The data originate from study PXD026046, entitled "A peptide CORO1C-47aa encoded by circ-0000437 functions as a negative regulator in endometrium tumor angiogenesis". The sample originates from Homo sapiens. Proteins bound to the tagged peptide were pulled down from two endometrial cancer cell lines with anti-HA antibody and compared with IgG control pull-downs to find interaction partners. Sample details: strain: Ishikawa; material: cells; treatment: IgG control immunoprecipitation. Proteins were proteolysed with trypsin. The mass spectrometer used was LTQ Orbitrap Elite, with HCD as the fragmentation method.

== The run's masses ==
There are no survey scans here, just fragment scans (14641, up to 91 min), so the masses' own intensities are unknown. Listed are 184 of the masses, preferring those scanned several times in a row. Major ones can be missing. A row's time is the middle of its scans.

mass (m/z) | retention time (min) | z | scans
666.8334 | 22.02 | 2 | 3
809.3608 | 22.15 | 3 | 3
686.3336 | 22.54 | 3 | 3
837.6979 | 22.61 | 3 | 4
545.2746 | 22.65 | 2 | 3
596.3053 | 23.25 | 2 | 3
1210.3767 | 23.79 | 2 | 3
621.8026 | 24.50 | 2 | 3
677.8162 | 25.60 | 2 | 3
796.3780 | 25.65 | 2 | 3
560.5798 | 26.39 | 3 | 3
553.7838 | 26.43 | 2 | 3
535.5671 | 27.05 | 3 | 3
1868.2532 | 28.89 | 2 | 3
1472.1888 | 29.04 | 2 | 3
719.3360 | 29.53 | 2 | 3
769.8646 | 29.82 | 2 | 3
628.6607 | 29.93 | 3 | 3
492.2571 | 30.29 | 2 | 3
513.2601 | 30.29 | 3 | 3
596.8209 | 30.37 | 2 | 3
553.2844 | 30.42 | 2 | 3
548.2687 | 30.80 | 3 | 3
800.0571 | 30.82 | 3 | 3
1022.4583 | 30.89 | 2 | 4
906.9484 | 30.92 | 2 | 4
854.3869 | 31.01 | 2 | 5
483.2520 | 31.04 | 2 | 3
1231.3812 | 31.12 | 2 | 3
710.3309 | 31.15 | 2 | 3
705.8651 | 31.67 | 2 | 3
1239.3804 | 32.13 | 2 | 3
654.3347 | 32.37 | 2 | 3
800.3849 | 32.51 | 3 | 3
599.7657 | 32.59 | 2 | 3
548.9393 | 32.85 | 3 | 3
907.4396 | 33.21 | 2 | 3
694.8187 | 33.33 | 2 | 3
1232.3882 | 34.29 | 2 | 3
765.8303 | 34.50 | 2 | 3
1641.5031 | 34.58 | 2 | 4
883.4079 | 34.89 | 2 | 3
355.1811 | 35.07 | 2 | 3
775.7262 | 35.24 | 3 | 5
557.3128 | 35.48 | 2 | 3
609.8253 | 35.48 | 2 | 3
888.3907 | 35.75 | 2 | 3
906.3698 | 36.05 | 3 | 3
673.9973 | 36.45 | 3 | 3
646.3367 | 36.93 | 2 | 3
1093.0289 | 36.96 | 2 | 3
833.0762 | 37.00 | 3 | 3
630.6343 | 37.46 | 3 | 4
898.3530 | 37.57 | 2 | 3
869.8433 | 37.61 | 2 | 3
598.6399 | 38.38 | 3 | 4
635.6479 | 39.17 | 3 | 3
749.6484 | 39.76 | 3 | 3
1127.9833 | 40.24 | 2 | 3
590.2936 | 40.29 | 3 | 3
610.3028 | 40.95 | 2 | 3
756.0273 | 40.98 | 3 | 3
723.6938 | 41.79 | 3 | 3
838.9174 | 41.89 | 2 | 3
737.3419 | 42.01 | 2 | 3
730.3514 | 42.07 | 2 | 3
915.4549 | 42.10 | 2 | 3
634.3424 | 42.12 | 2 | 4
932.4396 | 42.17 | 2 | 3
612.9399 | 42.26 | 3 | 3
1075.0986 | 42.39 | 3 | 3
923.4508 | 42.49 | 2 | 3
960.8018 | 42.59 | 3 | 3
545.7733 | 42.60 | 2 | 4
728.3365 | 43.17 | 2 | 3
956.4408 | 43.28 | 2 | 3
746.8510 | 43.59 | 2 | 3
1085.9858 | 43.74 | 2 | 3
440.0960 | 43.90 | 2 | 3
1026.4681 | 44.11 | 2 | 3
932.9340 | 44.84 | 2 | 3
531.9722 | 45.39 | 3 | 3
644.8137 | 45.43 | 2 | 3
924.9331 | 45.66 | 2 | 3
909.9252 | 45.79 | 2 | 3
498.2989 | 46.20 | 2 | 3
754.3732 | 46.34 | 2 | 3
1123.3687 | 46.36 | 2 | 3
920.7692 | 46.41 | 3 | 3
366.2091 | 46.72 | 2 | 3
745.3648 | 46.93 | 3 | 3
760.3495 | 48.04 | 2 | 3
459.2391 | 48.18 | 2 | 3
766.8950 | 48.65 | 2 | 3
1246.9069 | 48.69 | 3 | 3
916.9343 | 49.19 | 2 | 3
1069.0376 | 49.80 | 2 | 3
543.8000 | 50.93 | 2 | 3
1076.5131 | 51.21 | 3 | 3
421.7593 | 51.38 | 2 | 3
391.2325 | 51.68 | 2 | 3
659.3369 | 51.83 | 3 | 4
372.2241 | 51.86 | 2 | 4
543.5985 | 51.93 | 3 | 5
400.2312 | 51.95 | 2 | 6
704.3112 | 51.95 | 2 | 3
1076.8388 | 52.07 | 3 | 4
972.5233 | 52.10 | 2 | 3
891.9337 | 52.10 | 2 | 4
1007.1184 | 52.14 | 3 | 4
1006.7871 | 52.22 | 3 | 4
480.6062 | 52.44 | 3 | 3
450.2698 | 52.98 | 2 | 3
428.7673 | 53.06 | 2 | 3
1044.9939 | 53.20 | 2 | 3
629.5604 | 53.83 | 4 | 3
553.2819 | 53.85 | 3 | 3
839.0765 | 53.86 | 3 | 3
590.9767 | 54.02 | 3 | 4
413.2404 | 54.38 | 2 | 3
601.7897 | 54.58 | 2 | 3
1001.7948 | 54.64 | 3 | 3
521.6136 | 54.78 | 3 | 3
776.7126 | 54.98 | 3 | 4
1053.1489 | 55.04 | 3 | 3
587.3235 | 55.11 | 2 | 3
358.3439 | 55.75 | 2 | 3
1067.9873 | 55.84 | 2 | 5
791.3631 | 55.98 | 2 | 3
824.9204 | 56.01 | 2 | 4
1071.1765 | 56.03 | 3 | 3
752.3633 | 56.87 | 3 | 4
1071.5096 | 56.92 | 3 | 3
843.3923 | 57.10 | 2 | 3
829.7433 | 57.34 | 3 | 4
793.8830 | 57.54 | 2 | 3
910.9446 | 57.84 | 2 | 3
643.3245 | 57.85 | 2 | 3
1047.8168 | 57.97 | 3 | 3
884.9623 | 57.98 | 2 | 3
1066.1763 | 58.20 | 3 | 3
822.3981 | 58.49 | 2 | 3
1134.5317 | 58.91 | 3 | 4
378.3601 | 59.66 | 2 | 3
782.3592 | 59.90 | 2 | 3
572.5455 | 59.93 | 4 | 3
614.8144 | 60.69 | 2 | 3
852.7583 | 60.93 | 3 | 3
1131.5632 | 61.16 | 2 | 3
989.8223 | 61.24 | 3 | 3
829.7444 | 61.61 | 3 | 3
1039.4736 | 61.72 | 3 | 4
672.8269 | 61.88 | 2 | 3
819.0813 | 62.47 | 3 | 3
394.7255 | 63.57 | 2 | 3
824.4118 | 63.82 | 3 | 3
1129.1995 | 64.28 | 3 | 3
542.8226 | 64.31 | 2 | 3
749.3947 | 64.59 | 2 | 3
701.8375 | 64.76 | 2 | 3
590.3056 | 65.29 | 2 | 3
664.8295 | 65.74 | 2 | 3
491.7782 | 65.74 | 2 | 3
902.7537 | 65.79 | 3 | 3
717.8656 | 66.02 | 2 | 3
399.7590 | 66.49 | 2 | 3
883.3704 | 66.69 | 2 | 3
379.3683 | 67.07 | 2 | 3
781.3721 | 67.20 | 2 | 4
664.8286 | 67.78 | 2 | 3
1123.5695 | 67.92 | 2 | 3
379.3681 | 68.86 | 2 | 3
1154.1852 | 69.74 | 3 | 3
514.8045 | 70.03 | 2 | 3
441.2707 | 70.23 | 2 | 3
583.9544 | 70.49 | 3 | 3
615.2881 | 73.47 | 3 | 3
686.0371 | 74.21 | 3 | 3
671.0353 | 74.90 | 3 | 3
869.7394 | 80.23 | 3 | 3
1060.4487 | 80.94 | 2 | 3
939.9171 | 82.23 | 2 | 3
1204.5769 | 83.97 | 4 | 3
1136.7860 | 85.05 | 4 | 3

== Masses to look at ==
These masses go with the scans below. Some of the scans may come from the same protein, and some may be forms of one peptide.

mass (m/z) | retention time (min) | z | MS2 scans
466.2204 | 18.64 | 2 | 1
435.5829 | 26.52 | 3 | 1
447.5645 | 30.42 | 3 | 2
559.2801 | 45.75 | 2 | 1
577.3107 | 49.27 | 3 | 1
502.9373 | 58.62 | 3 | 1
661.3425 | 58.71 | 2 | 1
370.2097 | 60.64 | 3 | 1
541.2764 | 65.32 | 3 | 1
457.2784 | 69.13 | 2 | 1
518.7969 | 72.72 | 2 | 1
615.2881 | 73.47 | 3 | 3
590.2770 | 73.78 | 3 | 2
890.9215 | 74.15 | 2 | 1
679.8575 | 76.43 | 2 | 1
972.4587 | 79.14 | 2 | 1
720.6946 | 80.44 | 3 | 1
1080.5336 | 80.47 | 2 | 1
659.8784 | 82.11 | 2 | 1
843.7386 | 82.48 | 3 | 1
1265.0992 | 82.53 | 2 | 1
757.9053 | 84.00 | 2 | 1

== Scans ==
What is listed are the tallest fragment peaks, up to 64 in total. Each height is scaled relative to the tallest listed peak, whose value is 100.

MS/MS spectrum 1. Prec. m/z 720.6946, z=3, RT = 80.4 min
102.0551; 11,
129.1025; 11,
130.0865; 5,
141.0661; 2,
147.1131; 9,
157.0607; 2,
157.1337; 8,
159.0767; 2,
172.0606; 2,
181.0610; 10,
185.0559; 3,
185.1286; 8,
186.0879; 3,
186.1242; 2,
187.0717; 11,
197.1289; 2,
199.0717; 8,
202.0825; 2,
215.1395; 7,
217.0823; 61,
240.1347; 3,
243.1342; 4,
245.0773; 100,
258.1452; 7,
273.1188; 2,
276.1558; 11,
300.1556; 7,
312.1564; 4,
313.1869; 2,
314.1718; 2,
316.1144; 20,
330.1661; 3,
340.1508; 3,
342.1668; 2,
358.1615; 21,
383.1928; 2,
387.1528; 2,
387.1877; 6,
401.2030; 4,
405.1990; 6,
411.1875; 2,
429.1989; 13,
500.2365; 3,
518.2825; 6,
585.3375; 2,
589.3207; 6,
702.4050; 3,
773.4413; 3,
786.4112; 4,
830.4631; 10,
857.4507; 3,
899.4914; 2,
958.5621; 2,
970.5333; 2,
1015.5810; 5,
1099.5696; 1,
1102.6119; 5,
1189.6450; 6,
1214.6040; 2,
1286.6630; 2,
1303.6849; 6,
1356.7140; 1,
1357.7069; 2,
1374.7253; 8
Leading candidate: DELADEIANSSGKGALALEEK
Confidence in the match: high
Annotated peaks: [(102.0551, "immonium E"), (129.1025, "y_1-H2O"), (130.0865, "y_1-NH3"), (147.1131, "y_1"), (157.1337, "int LA-CO"), (159.0767, "int AD-CO"), (185.1286, "int LA"), (186.0879, "int AN"), (186.1242, "int GK"), (187.0717, "int AD"), (202.0825, "int NS"), (215.1395, "int EL-CO"), (217.0823, "a_2"), (243.1342, "int EL"), (245.0773, "b_2"), (258.1452, "y_2-H2O"), (273.1188, "int ANS"), (276.1558, "y_2"), (300.1556, "int LAD"), (313.1869, "int GALA"), (314.1718, "int ELA"), (316.1144, "int ADE"), (330.1661, "a_3"), (340.1508, "b_3-H2O"), (358.1615, "b_3"), (387.1877, "y_3-H2O"), (401.2030, "a_4"), (405.1990, "y_3"), (411.1875, "b_4-H2O"), (429.1989, "b_4"), (518.2825, "y_4"), (589.3207, "y_5"), (702.4050, "y_6"), (773.4413, "y_7"), (830.4631, "y_8"), (958.5621, "y_9"), (1015.5810, "y_10"), (1102.6119, "y_11"), (1189.6450, "y_12"), (1286.6630, "y_13-NH3"), (1303.6849, "y_13"), (1356.7140, "y_14-H2O"), (1357.7069, "y_14-NH3"), (1374.7253, "y_14")]

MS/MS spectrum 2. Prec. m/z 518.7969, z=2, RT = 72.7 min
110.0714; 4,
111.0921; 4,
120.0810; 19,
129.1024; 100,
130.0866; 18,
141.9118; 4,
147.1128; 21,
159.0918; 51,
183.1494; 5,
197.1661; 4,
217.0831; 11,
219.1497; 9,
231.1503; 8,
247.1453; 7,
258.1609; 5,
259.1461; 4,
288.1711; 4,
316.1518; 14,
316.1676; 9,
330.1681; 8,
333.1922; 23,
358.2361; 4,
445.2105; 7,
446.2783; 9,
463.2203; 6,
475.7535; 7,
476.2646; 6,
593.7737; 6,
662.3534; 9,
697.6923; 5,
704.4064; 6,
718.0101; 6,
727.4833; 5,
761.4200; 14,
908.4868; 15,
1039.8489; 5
Leading candidate: KFVSELWK
Confidence in the match: high
Annotated peaks: [(120.0810, "immonium F"), (129.1024, "y_1-H2O"), (130.0866, "y_1-NH3"), (147.1128, "y_1"), (159.0918, "immonium W"), (217.0831, "int SE"), (219.1497, "int FV-CO"), (247.1453, "int FV"), (258.1609, "b_2-H2O"), (259.1461, "b_2-NH3"), (316.1518, "int VSE"), (316.1676, "y_2-NH3"), (330.1681, "int SEL"), (333.1922, "y_2"), (446.2783, "y_3"), (463.2203, "int FVSE"), (662.3534, "y_5"), (704.4064, "b_6"), (761.4200, "y_6"), (908.4868, "y_7")]

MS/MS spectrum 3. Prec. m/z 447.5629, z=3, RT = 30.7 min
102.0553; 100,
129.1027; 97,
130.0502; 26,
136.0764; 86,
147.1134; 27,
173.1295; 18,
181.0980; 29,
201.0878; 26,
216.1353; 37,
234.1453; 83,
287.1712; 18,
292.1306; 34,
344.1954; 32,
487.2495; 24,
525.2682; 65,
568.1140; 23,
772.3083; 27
Leading candidate: SKAEAESLYQSK
Confidence in the match: fairly high
Annotated peaks: [(102.0553, "immonium E"), (129.1027, "y_1-H2O"), (136.0764, "immonium Y"), (147.1134, "y_1"), (201.0878, "int AE"), (216.1353, "b_2"), (234.1453, "y_2"), (287.1712, "b_3"), (292.1306, "int YQ"), (344.1954, "y_3-H2O"), (487.2495, "b_5"), (525.2682, "y_4")]

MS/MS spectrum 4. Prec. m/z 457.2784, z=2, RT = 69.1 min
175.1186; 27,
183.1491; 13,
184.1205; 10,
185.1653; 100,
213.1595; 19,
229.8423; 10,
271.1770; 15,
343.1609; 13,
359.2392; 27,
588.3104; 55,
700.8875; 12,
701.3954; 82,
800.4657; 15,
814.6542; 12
Leading candidate: LVLD(cam)QLR
Confidence in the match: medium
Annotated peaks: [(175.1186, "y_1"), (185.1653, "a_2"), (213.1595, "b_2"), (271.1770, "y_2-NH3"), (588.3104, "y_4"), (701.3954, "y_5"), (800.4657, "y_6")]

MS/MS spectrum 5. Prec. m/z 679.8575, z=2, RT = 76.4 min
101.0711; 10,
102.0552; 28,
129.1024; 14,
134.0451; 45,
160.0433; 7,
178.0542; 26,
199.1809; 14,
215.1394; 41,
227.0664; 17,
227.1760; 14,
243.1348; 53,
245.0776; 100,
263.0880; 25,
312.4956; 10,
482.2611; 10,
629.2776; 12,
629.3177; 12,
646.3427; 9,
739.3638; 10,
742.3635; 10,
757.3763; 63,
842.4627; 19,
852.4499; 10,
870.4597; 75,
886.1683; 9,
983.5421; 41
Leading candidate: KLEEEQIILED
Confidence in the match: high
Annotated peaks: [(101.0711, "immonium Q"), (102.0552, "immonium E"), (134.0451, "y_1"), (199.1809, "int II-CO"), (215.1394, "int LE-CO"), (227.1760, "int II"), (243.1348, "int LE"), (245.0776, "y_2-H2O"), (263.0880, "y_2"), (482.2611, "b_4-H2O"), (629.3177, "b_5"), (739.3638, "b_6-H2O"), (757.3763, "b_6"), (842.4627, "a_7"), (852.4499, "b_7-H2O"), (870.4597, "b_7"), (983.5421, "b_8")]

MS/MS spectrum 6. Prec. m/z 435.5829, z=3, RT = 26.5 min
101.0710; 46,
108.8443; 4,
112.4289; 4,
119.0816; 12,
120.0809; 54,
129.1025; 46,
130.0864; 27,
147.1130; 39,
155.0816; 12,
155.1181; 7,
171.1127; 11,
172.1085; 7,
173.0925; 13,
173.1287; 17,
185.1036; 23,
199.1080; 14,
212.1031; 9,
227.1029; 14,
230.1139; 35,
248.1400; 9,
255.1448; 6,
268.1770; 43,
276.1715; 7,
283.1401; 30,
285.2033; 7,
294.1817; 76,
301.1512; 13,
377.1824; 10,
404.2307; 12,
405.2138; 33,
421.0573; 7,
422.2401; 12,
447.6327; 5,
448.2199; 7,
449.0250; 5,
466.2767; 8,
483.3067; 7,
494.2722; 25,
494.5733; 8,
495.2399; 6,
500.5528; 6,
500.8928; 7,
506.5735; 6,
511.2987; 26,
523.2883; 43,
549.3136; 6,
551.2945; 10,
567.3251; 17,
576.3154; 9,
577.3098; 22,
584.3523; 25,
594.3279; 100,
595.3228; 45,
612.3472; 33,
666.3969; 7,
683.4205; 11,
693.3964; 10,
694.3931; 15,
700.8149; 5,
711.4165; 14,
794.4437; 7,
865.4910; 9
Leading candidate: KRPETVATQFK
Confidence in the match: high
Annotated peaks: [(101.0710, "immonium Q"), (120.0809, "immonium F"), (129.1025, "y_1-H2O"), (130.0864, "y_1-NH3"), (147.1130, "y_1"), (155.0816, "int AT-H2O"), (171.1127, "int VA"), (173.0925, "int AT"), (199.1080, "int PE-CO"), (212.1031, "int TQ-H2O"), (227.1029, "int PE"), (230.1139, "int TQ"), (268.1770, "b_2-NH3"), (276.1715, "y_2-H2O"), (283.1401, "int ATQ-H2O"), (285.2033, "b_2"), (294.1817, "y_2"), (301.1512, "int ATQ"), (377.1824, "int TQF"), (404.2307, "y_3-H2O"), (405.2138, "y_3-NH3"), (422.2401, "y_3"), (448.2199, "int ATQF"), (483.3067, "a_4"), (494.2722, "b_4-NH3"), (511.2987, "b_4"), (523.2883, "y_4"), (576.3154, "y_5-H2O"), (584.3523, "a_5"), (594.3279, "y_5"), (595.3228, "b_5-NH3"), (612.3472, "b_5"), (683.4205, "a_6"), (693.3964, "y_6"), (694.3931, "b_6-NH3"), (711.4165, "b_6"), (794.4437, "y_7"), (865.4910, "b_8-H2O")]

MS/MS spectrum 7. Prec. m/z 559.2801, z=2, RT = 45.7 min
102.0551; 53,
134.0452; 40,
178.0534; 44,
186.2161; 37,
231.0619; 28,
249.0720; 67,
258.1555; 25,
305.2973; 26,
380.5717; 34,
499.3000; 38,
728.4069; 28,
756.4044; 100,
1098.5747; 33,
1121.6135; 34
Leading candidate: TRLQQELDD
Confidence in the match: high
Annotated peaks: [(102.0551, "immonium E"), (134.0452, "y_1"), (231.0619, "y_2-H2O"), (249.0720, "y_2"), (258.1555, "b_2"), (499.3000, "b_4"), (728.4069, "a_6"), (756.4044, "b_6")]

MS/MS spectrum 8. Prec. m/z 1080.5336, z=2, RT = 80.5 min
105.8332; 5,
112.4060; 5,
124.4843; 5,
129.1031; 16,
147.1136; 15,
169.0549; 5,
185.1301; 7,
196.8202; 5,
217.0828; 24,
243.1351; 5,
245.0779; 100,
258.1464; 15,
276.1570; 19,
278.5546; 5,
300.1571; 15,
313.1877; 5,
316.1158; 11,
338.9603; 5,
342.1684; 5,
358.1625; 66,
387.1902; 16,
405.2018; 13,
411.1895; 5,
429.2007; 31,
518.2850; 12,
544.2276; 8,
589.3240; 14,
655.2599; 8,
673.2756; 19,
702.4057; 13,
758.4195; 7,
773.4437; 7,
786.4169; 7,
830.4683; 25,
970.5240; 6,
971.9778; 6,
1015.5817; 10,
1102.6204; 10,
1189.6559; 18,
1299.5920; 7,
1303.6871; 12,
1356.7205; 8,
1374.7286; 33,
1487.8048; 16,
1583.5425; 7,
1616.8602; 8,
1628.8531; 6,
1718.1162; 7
Same neutral mass as scan 1, at another charge and at about the same time. Recurring here: scan 1's y_6, y_7, y_8, y_10, y_11, y_12, y_13 and y_14.
Leading candidate: DELADEIANSSGKGALALEEK
Confidence in the match: fairly high
Annotated peaks: [(129.1031, "y_1-H2O"), (147.1136, "y_1"), (185.1301, "int LA"), (217.0828, "a_2"), (243.1351, "int EL"), (245.0779, "b_2"), (258.1464, "y_2-H2O"), (276.1570, "y_2"), (300.1571, "int LAD"), (313.1877, "int GALA"), (316.1158, "int ADE"), (358.1625, "b_3"), (387.1902, "y_3-H2O"), (405.2018, "y_3"), (411.1895, "b_4-H2O"), (429.2007, "b_4"), (518.2850, "y_4"), (544.2276, "b_5"), (589.3240, "y_5"), (655.2599, "b_6-H2O"), (673.2756, "b_6"), (702.4057, "y_6"), (773.4437, "y_7"), (830.4683, "y_8"), (1015.5817, "y_10"), (1102.6204, "y_11"), (1189.6559, "y_12"), (1303.6871, "y_13"), (1356.7205, "y_14-H2O"), (1374.7286, "y_14"), (1487.8048, "y_15"), (1616.8602, "y_16")]

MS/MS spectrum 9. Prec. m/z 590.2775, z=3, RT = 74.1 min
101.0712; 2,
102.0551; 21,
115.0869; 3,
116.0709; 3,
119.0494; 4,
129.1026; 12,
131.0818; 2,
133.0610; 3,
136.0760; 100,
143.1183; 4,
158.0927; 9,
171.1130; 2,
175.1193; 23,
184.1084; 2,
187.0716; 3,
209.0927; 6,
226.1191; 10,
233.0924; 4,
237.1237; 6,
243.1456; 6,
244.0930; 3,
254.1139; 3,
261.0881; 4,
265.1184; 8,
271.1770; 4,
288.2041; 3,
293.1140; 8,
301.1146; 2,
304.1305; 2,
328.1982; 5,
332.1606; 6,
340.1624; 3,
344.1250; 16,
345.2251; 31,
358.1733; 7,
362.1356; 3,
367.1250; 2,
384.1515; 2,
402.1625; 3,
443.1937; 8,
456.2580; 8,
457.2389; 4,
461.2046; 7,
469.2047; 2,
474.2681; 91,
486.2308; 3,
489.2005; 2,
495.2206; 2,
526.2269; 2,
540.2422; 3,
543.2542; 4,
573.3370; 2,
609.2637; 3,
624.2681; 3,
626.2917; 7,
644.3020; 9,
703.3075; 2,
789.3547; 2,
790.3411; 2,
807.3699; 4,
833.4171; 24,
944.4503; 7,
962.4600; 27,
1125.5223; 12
Leading candidate: NKDQGTYED(-h2o)YVEGLR
Confidence in the match: fairly high
Annotated peaks: [(101.0712, "immonium Q"), (102.0551, "immonium E"), (136.0760, "immonium Y"), (143.1183, "int GL-CO"), (158.0927, "y_1-NH3"), (171.1130, "int GL"), (175.1193, "y_1"), (187.0716, "int EG"), (226.1191, "b_2-NH3"), (233.0924, "int D(-h2o)Y-CO"), (237.1237, "int TY-CO"), (243.1456, "b_2"), (244.0930, "int DQ"), (261.0881, "int D(-h2o)Y"), (265.1184, "int TY"), (271.1770, "y_2-NH3"), (288.2041, "y_2"), (293.1140, "int YE"), (301.1146, "int DQG"), (328.1982, "y_3-NH3"), (340.1624, "b_3-H2O"), (345.2251, "y_3"), (358.1733, "b_3"), (402.1625, "int DQGT"), (456.2580, "y_4-H2O"), (457.2389, "y_4-NH3"), (469.2047, "b_4-NH3"), (474.2681, "y_4"), (486.2308, "b_4"), (489.2005, "int ED(-h2o)YV"), (526.2269, "b_5-NH3"), (543.2542, "b_5"), (573.3370, "y_5"), (626.2917, "b_6-H2O"), (644.3020, "b_6"), (789.3547, "b_7-H2O"), (790.3411, "b_7-NH3"), (807.3699, "b_7"), (833.4171, "y_7"), (944.4503, "y_8-H2O"), (962.4600, "y_8"), (1125.5223, "y_9")]

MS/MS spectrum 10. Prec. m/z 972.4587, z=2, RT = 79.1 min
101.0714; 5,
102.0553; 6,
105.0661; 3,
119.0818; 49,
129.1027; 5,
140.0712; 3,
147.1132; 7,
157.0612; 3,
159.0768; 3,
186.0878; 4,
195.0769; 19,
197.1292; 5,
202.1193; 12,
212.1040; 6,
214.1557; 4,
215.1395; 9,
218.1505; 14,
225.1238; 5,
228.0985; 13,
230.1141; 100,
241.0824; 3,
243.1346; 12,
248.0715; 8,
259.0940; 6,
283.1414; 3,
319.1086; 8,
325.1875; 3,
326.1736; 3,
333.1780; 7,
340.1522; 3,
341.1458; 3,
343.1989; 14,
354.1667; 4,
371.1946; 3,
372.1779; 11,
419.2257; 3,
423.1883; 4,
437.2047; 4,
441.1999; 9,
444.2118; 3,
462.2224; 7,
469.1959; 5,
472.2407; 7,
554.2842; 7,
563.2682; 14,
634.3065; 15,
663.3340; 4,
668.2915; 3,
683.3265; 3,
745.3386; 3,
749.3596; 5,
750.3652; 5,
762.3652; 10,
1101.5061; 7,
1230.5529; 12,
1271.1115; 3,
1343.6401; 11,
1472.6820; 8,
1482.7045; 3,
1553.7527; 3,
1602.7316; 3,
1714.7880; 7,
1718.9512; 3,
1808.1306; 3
Leading candidate: TQLEELED(-h2o)ELQATEDAK
Confidence in the match: medium
Lower-ranked matches: TQLEELEDE(-h2o)LQATEDAK (very low)
Annotated peaks for the first candidate: [(101.0714, "immonium Q"), (102.0553, "immonium E"), (129.1027, "y_1-H2O"), (147.1132, "y_1"), (202.1193, "a_2"), (212.1040, "b_2-H2O"), (215.1395, "int LE-CO"), (218.1505, "y_2"), (225.1238, "int LE-H2O"), (230.1141, "b_2"), (241.0824, "int EE-H2O"), (243.1346, "int LE"), (259.0940, "int EE"), (325.1875, "b_3-H2O"), (326.1736, "b_3-NH3"), (333.1780, "y_3"), (340.1522, "int LED(-h2o)"), (343.1989, "b_3"), (354.1667, "int LEE-H2O"), (371.1946, "int QLE"), (372.1779, "int LEE"), (444.2118, "y_4-H2O"), (462.2224, "y_4"), (469.1959, "int ELED(-h2o)"), (472.2407, "b_4"), (563.2682, "y_5"), (634.3065, "y_6"), (745.3386, "y_7-NH3"), (762.3652, "y_7"), (1101.5061, "y_10"), (1230.5529, "y_11"), (1343.6401, "y_12"), (1472.6820, "y_13"), (1482.7045, "b_13")]

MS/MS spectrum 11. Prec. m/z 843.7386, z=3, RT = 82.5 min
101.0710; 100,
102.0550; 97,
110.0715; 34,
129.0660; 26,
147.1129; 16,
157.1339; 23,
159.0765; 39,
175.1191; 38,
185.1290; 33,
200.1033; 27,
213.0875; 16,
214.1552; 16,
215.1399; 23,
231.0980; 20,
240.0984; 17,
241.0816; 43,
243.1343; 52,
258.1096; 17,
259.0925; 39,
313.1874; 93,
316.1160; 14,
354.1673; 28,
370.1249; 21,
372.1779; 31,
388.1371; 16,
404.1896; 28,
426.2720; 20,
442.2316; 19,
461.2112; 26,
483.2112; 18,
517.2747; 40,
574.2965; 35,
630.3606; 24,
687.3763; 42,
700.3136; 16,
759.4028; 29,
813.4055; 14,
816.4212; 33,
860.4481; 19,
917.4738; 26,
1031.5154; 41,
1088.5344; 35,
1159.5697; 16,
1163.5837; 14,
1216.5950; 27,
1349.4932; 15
Leading candidate: IAQLEEELEEEQGNTE(cam)LINDR
Confidence in the match: very low
Lower-ranked matches: IAQLEEELEEEQGNTELIND(cam)R (very low); IAQLEEELEEE(cam)QGNTELINDR (very low); IAQLEEELE(cam)EEQGNTELINDR (very low)
Annotated peaks for the first candidate: [(101.0710, "immonium Q"), (102.0550, "immonium E"), (157.1339, "a_2"), (175.1191, "y_1"), (185.1290, "b_2"), (313.1874, "b_3"), (354.1673, "int LEE-H2O"), (370.1249, "int EEE-H2O"), (372.1779, "int LEE"), (388.1371, "int EEE"), (404.1896, "y_3"), (426.2720, "b_4"), (442.2316, "int AQLE"), (517.2747, "y_4"), (630.3606, "y_5"), (813.4055, "b_7"), (816.4212, "y_6"), (917.4738, "y_7"), (1031.5154, "y_8"), (1088.5344, "y_9"), (1216.5950, "y_10")]

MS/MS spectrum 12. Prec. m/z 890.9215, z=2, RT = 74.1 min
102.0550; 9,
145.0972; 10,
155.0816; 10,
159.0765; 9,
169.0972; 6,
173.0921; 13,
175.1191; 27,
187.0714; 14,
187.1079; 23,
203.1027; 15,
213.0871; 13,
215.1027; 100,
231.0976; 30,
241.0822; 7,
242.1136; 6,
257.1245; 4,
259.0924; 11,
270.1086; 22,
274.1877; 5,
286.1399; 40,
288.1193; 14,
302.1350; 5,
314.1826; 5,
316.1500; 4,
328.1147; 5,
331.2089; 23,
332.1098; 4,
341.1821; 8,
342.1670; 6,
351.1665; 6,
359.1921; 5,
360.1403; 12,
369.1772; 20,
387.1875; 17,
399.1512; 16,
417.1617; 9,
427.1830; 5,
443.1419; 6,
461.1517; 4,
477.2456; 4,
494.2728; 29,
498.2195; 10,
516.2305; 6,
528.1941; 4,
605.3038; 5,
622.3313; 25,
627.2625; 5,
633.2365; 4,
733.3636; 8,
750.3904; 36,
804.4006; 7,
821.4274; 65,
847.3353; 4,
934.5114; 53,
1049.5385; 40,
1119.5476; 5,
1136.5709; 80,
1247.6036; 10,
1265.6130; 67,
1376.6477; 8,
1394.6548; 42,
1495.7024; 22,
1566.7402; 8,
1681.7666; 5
Leading candidate: VDATEESDLAQQYGVR
Confidence in the match: high
Annotated peaks: [(102.0550, "immonium E"), (145.0972, "int AT-CO"), (155.0816, "int AT-H2O"), (159.0765, "int DA-CO"), (173.0921, "int AT"), (175.1191, "y_1"), (187.0714, "int DA"), (187.1079, "a_2"), (203.1027, "int TE-CO"), (213.0871, "int TE-H2O"), (215.1027, "b_2"), (231.0976, "int TE"), (241.0822, "int EE-H2O"), (257.1245, "int QQ"), (259.0924, "int EE"), (270.1086, "int DAT-H2O"), (274.1877, "y_2"), (286.1399, "b_3"), (288.1193, "int DAT"), (302.1350, "int ATE"), (314.1826, "y_3-NH3"), (316.1500, "int SDL"), (331.2089, "y_3"), (332.1098, "int ESD"), (359.1921, "a_4"), (360.1403, "int TEE"), (369.1772, "b_4-H2O"), (387.1875, "b_4"), (417.1617, "int DATE"), (461.1517, "int EESD"), (477.2456, "y_4-NH3"), (494.2728, "y_4"), (498.2195, "b_5-H2O"), (516.2305, "b_5"), (605.3038, "y_5-NH3"), (622.3313, "y_5"), (627.2625, "b_6-H2O"), (733.3636, "y_6-NH3"), (750.3904, "y_6"), (804.4006, "y_7-NH3"), (821.4274, "y_7"), (847.3353, "b_8"), (934.5114, "y_8"), (1049.5385, "y_9"), (1119.5476, "y_10-NH3"), (1136.5709, "y_10"), (1247.6036, "y_11-H2O"), (1265.6130, "y_11"), (1376.6477, "y_12-H2O"), (1394.6548, "y_12"), (1495.7024, "y_13"), (1566.7402, "y_14"), (1681.7666, "y_15")]

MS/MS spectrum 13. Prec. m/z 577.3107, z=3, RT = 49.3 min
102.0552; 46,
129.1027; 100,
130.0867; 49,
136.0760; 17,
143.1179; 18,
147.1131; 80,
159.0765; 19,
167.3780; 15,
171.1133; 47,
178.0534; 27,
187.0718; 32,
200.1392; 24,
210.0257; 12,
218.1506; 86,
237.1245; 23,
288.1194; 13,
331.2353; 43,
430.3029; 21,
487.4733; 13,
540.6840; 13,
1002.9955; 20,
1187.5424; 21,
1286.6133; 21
Leading candidate: LGETYKDHENIVIAK
Confidence in the match: fairly high
Annotated peaks: [(102.0552, "immonium E"), (129.1027, "y_1-H2O"), (130.0867, "y_1-NH3"), (136.0760, "immonium Y"), (143.1179, "a_2"), (147.1131, "y_1"), (159.0765, "int GE-CO"), (171.1133, "b_2"), (187.0718, "int GE"), (200.1392, "y_2-H2O"), (218.1506, "y_2"), (288.1194, "int GET"), (331.2353, "y_3"), (430.3029, "y_4"), (1187.5424, "b_10")]

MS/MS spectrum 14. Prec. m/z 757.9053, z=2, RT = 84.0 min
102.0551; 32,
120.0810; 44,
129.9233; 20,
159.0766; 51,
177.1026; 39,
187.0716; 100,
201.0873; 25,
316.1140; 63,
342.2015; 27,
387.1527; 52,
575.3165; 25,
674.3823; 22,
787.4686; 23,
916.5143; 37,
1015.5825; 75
Leading candidate: GEEAIVELVENGKK
Confidence in the match: high
Annotated peaks: [(102.0551, "immonium E"), (159.0766, "a_2"), (187.0716, "b_2"), (201.0873, "int EA"), (316.1140, "b_3"), (342.2015, "int IVE"), (387.1527, "b_4"), (575.3165, "y_5"), (674.3823, "y_6"), (787.4686, "y_7"), (916.5143, "y_8"), (1015.5825, "y_9")]

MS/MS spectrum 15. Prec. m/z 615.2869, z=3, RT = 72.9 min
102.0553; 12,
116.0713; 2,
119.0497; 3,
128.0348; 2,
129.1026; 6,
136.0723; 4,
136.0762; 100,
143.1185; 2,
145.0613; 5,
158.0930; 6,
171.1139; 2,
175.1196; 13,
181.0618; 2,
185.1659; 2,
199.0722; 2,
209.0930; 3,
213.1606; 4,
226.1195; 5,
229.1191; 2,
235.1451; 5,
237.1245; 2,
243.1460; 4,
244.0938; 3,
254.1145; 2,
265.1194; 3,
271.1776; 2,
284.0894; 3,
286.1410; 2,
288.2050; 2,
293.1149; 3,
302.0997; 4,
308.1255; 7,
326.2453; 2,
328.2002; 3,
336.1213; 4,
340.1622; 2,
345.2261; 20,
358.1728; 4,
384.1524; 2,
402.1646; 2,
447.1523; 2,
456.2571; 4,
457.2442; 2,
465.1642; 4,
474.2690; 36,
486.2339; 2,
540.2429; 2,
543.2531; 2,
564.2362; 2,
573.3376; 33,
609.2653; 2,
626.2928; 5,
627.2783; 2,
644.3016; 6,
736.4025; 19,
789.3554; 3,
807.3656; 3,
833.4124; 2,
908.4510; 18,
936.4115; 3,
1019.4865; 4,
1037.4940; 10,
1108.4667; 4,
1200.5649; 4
Compared with scan 9, the neutral mass is about 75.03 Da heavier. Shared peaks include that scan's b_5, b_6, b_7, y_1, y_2, y_3, y_4 and y_5. Shifted by that mass: that scan's y_7 to 908.4510, y_8 to 1037.4940, y_9 to 1200.5649.
Leading candidate: NKDQGTYED(cam)YVEGLR
Confidence in the match: fairly high
Annotated peaks: [(102.0553, "immonium E"), (136.0762, "immonium Y"), (143.1185, "int GL-CO"), (158.0930, "y_1-NH3"), (171.1139, "int GL"), (175.1196, "y_1"), (226.1195, "b_2-NH3"), (229.1191, "int VE"), (237.1245, "int TY-CO"), (243.1460, "b_2"), (244.0938, "int DQ"), (265.1194, "int TY"), (271.1776, "y_2-NH3"), (284.0894, "int ED(cam)-H2O"), (286.1410, "int VEG"), (288.2050, "y_2"), (293.1149, "int YE"), (302.0997, "int ED(cam)"), (308.1255, "int D(cam)Y-CO"), (328.2002, "y_3-NH3"), (336.1213, "int D(cam)Y"), (340.1622, "b_3-H2O"), (345.2261, "y_3"), (358.1728, "b_3"), (402.1646, "int DQGT"), (447.1523, "int YED(cam)-H2O"), (456.2571, "y_4-H2O"), (457.2442, "y_4-NH3"), (465.1642, "int YED(cam)"), (474.2690, "y_4"), (486.2339, "b_4"), (543.2531, "b_5"), (564.2362, "int ED(cam)YV"), (573.3376, "y_5"), (626.2928, "b_6-H2O"), (627.2783, "b_6-NH3"), (644.3016, "b_6"), (736.4025, "y_6"), (789.3554, "b_7-H2O"), (807.3656, "b_7"), (908.4510, "y_7"), (936.4115, "b_8"), (1019.4865, "y_8-H2O"), (1037.4940, "y_8"), (1108.4667, "b_9"), (1200.5649, "y_9")]

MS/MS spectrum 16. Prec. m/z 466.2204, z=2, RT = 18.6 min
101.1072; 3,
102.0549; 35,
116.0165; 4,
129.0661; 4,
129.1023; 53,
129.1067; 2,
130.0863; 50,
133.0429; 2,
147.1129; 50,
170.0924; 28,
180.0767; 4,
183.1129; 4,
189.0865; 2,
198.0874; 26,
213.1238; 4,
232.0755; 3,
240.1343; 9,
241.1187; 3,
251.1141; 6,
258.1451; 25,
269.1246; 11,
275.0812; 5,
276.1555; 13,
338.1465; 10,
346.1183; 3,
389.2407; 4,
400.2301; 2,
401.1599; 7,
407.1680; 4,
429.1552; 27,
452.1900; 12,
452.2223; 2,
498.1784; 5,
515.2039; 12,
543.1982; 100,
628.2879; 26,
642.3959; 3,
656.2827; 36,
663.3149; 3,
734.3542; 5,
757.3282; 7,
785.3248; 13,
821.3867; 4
Leading candidate: QS(-h2o)AC(cam)NLEK
Confidence in the match: fairly high
Annotated peaks: [(101.1072, "immonium K"), (102.0549, "immonium E"), (129.1023, "y_1-H2O"), (130.0863, "y_1-NH3"), (133.0429, "immonium C(cam)"), (147.1129, "y_1"), (170.0924, "a_2"), (180.0767, "b_2-H2O"), (198.0874, "b_2"), (232.0755, "int AC(cam)"), (251.1141, "b_3-H2O"), (258.1451, "y_2-H2O"), (269.1246, "b_3"), (275.0812, "int C(cam)N"), (276.1555, "y_2"), (346.1183, "int AC(cam)N"), (389.2407, "y_3"), (401.1599, "a_4"), (429.1552, "b_4"), (515.2039, "a_5"), (543.1982, "b_5"), (628.2879, "a_6"), (656.2827, "b_6"), (663.3149, "y_5"), (734.3542, "y_6"), (757.3282, "a_7"), (785.3248, "b_7")]

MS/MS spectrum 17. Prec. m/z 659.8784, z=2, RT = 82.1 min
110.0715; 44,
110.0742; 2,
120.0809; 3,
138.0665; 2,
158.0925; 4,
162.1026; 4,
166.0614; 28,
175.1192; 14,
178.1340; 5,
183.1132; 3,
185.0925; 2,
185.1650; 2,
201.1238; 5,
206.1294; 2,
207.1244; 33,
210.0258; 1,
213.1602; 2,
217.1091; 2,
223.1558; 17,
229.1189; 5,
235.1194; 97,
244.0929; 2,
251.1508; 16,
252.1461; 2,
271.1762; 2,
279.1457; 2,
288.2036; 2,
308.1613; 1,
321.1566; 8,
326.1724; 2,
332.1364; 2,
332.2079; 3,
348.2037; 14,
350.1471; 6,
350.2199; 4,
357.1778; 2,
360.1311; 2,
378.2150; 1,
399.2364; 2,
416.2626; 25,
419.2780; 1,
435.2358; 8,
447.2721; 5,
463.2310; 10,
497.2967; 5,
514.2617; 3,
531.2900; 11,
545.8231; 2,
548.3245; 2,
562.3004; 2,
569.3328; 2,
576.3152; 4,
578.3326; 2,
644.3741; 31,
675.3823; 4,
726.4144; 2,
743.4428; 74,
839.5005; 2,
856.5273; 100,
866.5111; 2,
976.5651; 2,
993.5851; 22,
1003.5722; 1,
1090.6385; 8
Leading candidate: LDPHLVLDQLR
Confidence in the match: high
Annotated peaks: [(110.0715, "immonium H"), (158.0925, "y_1-NH3"), (175.1192, "y_1"), (185.1650, "int LV-CO"), (201.1238, "a_2"), (207.1244, "int PH-CO"), (213.1602, "int LV"), (223.1558, "int HL-CO"), (229.1189, "b_2"), (235.1194, "int PH"), (244.0929, "int DQ"), (251.1508, "int HL"), (271.1762, "y_2-NH3"), (288.2036, "y_2"), (308.1613, "b_3-H2O"), (326.1724, "b_3"), (348.2037, "int PHL"), (350.1471, "int DPH"), (350.2199, "int HLV"), (357.1778, "int LDQ"), (399.2364, "y_3-NH3"), (416.2626, "y_3"), (435.2358, "a_4"), (447.2721, "int PHLV"), (463.2310, "b_4"), (497.2967, "y_8++"), (514.2617, "y_4-NH3"), (531.2900, "y_4"), (545.8231, "y_9++"), (548.3245, "a_5"), (576.3152, "b_5"), (644.3741, "y_5"), (675.3823, "b_6"), (726.4144, "y_6-NH3"), (743.4428, "y_6"), (839.5005, "y_7-NH3"), (856.5273, "y_7"), (976.5651, "y_8-NH3"), (993.5851, "y_8"), (1090.6385, "y_9")]

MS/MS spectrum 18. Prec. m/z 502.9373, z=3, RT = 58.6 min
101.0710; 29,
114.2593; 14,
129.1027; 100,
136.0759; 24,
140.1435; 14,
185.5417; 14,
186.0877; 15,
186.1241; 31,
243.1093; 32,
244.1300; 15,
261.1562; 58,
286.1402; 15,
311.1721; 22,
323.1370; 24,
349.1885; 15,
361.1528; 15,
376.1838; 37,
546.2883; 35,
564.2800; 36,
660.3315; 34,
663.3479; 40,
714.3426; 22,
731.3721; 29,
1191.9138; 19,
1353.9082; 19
Leading candidate: GKYSQVLANGLDNK
Confidence in the match: high
Annotated peaks: [(101.0710, "immonium Q"), (129.1027, "y_1-H2O"), (136.0759, "immonium Y"), (186.0877, "int AN"), (186.1241, "b_2"), (243.1093, "int ANG"), (244.1300, "y_2-NH3"), (261.1562, "y_2"), (286.1402, "int GLD"), (349.1885, "b_3"), (376.1838, "y_3"), (546.2883, "y_5"), (564.2800, "b_5"), (660.3315, "y_6"), (663.3479, "b_6"), (714.3426, "y_7-NH3"), (731.3721, "y_7")]

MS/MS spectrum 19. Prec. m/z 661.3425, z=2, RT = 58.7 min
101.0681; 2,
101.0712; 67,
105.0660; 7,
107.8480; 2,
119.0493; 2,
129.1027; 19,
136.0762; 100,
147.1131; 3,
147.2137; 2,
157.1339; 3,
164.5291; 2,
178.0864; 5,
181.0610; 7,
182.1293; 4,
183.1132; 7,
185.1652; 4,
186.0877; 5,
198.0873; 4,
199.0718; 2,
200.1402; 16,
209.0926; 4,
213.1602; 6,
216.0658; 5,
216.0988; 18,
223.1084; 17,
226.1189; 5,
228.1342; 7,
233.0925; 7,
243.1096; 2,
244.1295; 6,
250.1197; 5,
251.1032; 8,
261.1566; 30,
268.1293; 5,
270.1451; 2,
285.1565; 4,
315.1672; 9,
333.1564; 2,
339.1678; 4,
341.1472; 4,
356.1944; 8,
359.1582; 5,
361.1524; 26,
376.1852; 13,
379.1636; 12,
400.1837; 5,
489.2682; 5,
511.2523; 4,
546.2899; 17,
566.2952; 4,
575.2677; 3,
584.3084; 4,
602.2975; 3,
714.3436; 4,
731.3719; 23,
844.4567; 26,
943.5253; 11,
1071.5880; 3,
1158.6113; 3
Relative to scan 18, this peptide measures about 185.12 Da lighter. Recurring here: scan 18's y_2, y_3, y_5 and y_7. Moved by the same mass: scan 18's b_5 to 379.1636 (b_3 here).
Leading candidate: YSQVLANGLDNK
Confidence in the match: high
Annotated peaks: [(101.0712, "immonium Q"), (129.1027, "y_1-H2O"), (136.0762, "immonium Y"), (147.1131, "y_1"), (185.1652, "int VL-CO"), (186.0877, "int AN"), (198.0873, "int SQ-H2O"), (200.1402, "int QV-CO"), (213.1602, "int VL"), (216.0988, "int SQ"), (223.1084, "a_2"), (228.1342, "int QV"), (233.0925, "b_2-H2O"), (243.1096, "int ANG"), (244.1295, "y_2-NH3"), (251.1032, "b_2"), (261.1566, "y_2"), (285.1565, "int NGL"), (315.1672, "int SQV"), (356.1944, "int LANG"), (359.1582, "y_3-NH3"), (361.1524, "b_3-H2O"), (376.1852, "y_3"), (379.1636, "b_3"), (400.1837, "int NGLD"), (489.2682, "y_4"), (546.2899, "y_5"), (714.3436, "y_7-NH3"), (731.3719, "y_7"), (844.4567, "y_8"), (943.5253, "y_9"), (1071.5880, "y_10"), (1158.6113, "y_11")]

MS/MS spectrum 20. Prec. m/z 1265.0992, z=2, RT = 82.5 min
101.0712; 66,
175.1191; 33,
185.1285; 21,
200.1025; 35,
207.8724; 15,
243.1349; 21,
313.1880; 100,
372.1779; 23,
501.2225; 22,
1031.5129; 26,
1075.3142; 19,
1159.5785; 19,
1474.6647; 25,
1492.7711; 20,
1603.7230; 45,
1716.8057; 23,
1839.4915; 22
Leading candidate: IAQLEEELEEE(cam)QGNTELINDR
Confidence in the match: very low
Lower-ranked matches: IAQLEEELEE(cam)EQGNTELINDR (very low)
Annotated peaks for the first candidate: [(101.0712, "immonium Q"), (175.1191, "y_1"), (185.1285, "b_2"), (200.1025, "int AQ"), (243.1349, "int LE"), (313.1880, "b_3"), (372.1779, "int LEE"), (501.2225, "int LEEE"), (1031.5129, "y_9"), (1159.5785, "y_10"), (1603.7230, "y_13"), (1716.8057, "y_14")]

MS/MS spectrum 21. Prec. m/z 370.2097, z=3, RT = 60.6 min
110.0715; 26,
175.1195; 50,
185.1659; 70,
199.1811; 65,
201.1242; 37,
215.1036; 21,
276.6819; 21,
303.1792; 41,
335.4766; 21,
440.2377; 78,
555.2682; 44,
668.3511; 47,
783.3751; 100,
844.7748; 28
Leading candidate: LLVDLDHQR
Confidence in the match: high
Annotated peaks: [(110.0715, "immonium H"), (175.1195, "y_1"), (199.1811, "a_2"), (215.1036, "int VD"), (303.1792, "y_2"), (440.2377, "y_3"), (555.2682, "y_4"), (668.3511, "y_5"), (783.3751, "y_6")]

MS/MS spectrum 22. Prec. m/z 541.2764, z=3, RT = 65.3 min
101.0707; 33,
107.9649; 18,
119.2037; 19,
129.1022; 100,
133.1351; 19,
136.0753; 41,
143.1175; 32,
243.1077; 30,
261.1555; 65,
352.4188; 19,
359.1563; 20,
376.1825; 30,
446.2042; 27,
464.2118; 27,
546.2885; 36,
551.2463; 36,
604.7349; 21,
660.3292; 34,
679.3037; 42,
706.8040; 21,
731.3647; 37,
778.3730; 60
Compared with scan 18, this peptide measures about 115.02 Da heavier. Shared peaks include that scan's y_2, y_3, y_5, y_6 and y_7. Moved by the same mass: scan 18's b_3 to 464.2118 (b_4 here), b_5 to 679.3037 (b_6 here), b_6 to 778.3730 (b_7 here).
Leading candidate: DGKYSQVLANGLDNK
Confidence in the match: high
Annotated peaks: [(101.0707, "immonium Q"), (129.1022, "y_1-H2O"), (136.0753, "immonium Y"), (243.1077, "int ANG"), (261.1555, "y_2"), (359.1563, "y_3-NH3"), (376.1825, "y_3"), (446.2042, "b_4-H2O"), (464.2118, "b_4"), (546.2885, "y_5"), (551.2463, "b_5"), (660.3292, "y_6"), (679.3037, "b_6"), (731.3647, "y_7"), (778.3730, "b_7")]

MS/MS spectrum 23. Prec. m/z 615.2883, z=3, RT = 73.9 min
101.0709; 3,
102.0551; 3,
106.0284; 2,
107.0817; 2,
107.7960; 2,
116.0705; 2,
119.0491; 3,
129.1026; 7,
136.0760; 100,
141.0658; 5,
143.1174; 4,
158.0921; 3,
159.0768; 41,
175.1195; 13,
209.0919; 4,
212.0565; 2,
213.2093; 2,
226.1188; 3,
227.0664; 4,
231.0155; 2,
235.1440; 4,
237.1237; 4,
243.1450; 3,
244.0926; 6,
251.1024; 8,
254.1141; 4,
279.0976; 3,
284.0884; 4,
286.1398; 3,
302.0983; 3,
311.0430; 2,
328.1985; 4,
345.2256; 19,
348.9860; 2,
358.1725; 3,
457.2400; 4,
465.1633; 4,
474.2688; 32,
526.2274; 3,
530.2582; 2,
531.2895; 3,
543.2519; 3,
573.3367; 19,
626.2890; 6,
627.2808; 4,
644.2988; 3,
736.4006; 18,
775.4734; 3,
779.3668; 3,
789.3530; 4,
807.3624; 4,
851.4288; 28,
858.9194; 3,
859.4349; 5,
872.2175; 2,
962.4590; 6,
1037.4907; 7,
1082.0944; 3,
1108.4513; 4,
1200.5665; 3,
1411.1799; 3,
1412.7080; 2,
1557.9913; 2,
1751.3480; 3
Same precursor as scan 15. A modification may sit on another residue here, which would move the fragments between the two sites. The peaks in common include that scan's b_9, y_1, y_3, y_4, y_5, y_6, y_8 and y_9.
Leading candidate: NKDQGTYE(cam)DYVEGLR
Confidence in the match: medium
Annotated peaks: [(101.0709, "immonium Q"), (102.0551, "immonium E"), (136.0760, "immonium Y"), (141.0658, "int GT-H2O"), (158.0921, "y_1-NH3"), (159.0768, "int GT"), (175.1195, "y_1"), (226.1188, "b_2-NH3"), (243.1450, "b_2"), (244.0926, "int DQ"), (251.1024, "int DY-CO"), (279.0976, "int DY"), (284.0884, "int E(cam)D-H2O"), (286.1398, "int VEG"), (302.0983, "int E(cam)D"), (328.1985, "y_3-NH3"), (345.2256, "y_3"), (358.1725, "b_3"), (457.2400, "y_4-NH3"), (465.1633, "int YE(cam)D"), (474.2688, "y_4"), (526.2274, "b_5-NH3"), (543.2519, "b_5"), (573.3367, "y_5"), (626.2890, "b_6-H2O"), (627.2808, "b_6-NH3"), (644.2988, "b_6"), (736.4006, "y_6"), (779.3668, "a_7"), (789.3530, "b_7-H2O"), (807.3624, "b_7"), (851.4288, "y_7"), (1037.4907, "y_8"), (1108.4513, "b_9"), (1200.5665, "y_9")]

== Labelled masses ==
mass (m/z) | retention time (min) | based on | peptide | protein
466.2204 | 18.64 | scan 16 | QS(-h2o)AC(cam)NLEK | MYH9
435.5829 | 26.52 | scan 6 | KRPETVATQFK | MYO1C
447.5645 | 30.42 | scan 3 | SKAEAESLYQSK | KRT1 (or a close relative), a contaminant
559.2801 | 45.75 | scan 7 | TRLQQELDD | MYH9
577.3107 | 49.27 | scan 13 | LGETYKDHENIVIAK | P4HB
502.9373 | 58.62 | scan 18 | GKYSQVLANGLDNK | RPS18
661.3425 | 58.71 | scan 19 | YSQVLANGLDNK | RPS18
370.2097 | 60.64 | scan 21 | LLVDLDHQR | MYH9
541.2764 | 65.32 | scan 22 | DGKYSQVLANGLDNK | RPS18
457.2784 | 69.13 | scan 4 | LVLD(cam)QLR (uncertain) | MYH9 (or a close relative), if the peptide is right
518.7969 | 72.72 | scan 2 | KFVSELWK | MYH9
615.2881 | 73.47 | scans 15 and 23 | NKDQGTYED(cam)YVEGLR | MYL6
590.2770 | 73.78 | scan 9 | NKDQGTYED(-h2o)YVEGLR | MYL6
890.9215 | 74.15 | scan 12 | VDATEESDLAQQYGVR | P4HB
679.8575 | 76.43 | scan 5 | KLEEEQIILED | MYH9
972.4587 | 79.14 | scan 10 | TQLEELED(-h2o)ELQATEDAK (site uncertain) | MYH9 (or a close relative)
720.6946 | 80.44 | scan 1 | DELADEIANSSGKGALALEEK | MYH9
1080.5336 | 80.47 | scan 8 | DELADEIANSSGKGALALEEK | MYH9
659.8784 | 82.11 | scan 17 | LDPHLVLDQLR | MYH9 (or a close relative)
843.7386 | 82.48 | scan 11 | IAQLEEELEEEQGNTE(cam)LINDR (only a guess) | MYH9, if the peptide is right
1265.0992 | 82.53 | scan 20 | IAQLEEELEEE(cam)QGNTELINDR (only a guess) | MYH9, if the peptide is right
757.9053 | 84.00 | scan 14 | GEEAIVELVENGKK | MYH9

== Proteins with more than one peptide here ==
- Scans 1, 2, 5, 7, 8, 10, 14, 16, 17 and 21: 9 peptides of Myosin-9 (MYH9, P35579). These scans cover residues 51-64, 606-613, 683-693, 975-985, 1416-1441, 1539-1555 and 1704-1724 of its 1960 residues. 2 of the peptides could also come from a close relative. Scans 4, 11 and 20 may belong here too.
- Scans 12 and 13: 2 peptides of Protein disulfide-isomerase (P4HB, P07237). These scans cover residues 82-97 and 410-424 of its 508 residues.
- Scans 18, 19 and 22: 3 peptides of Small ribosomal subunit protein uS13 (RPS18, P62269). These scans cover residues 92-106 of its 152 residues.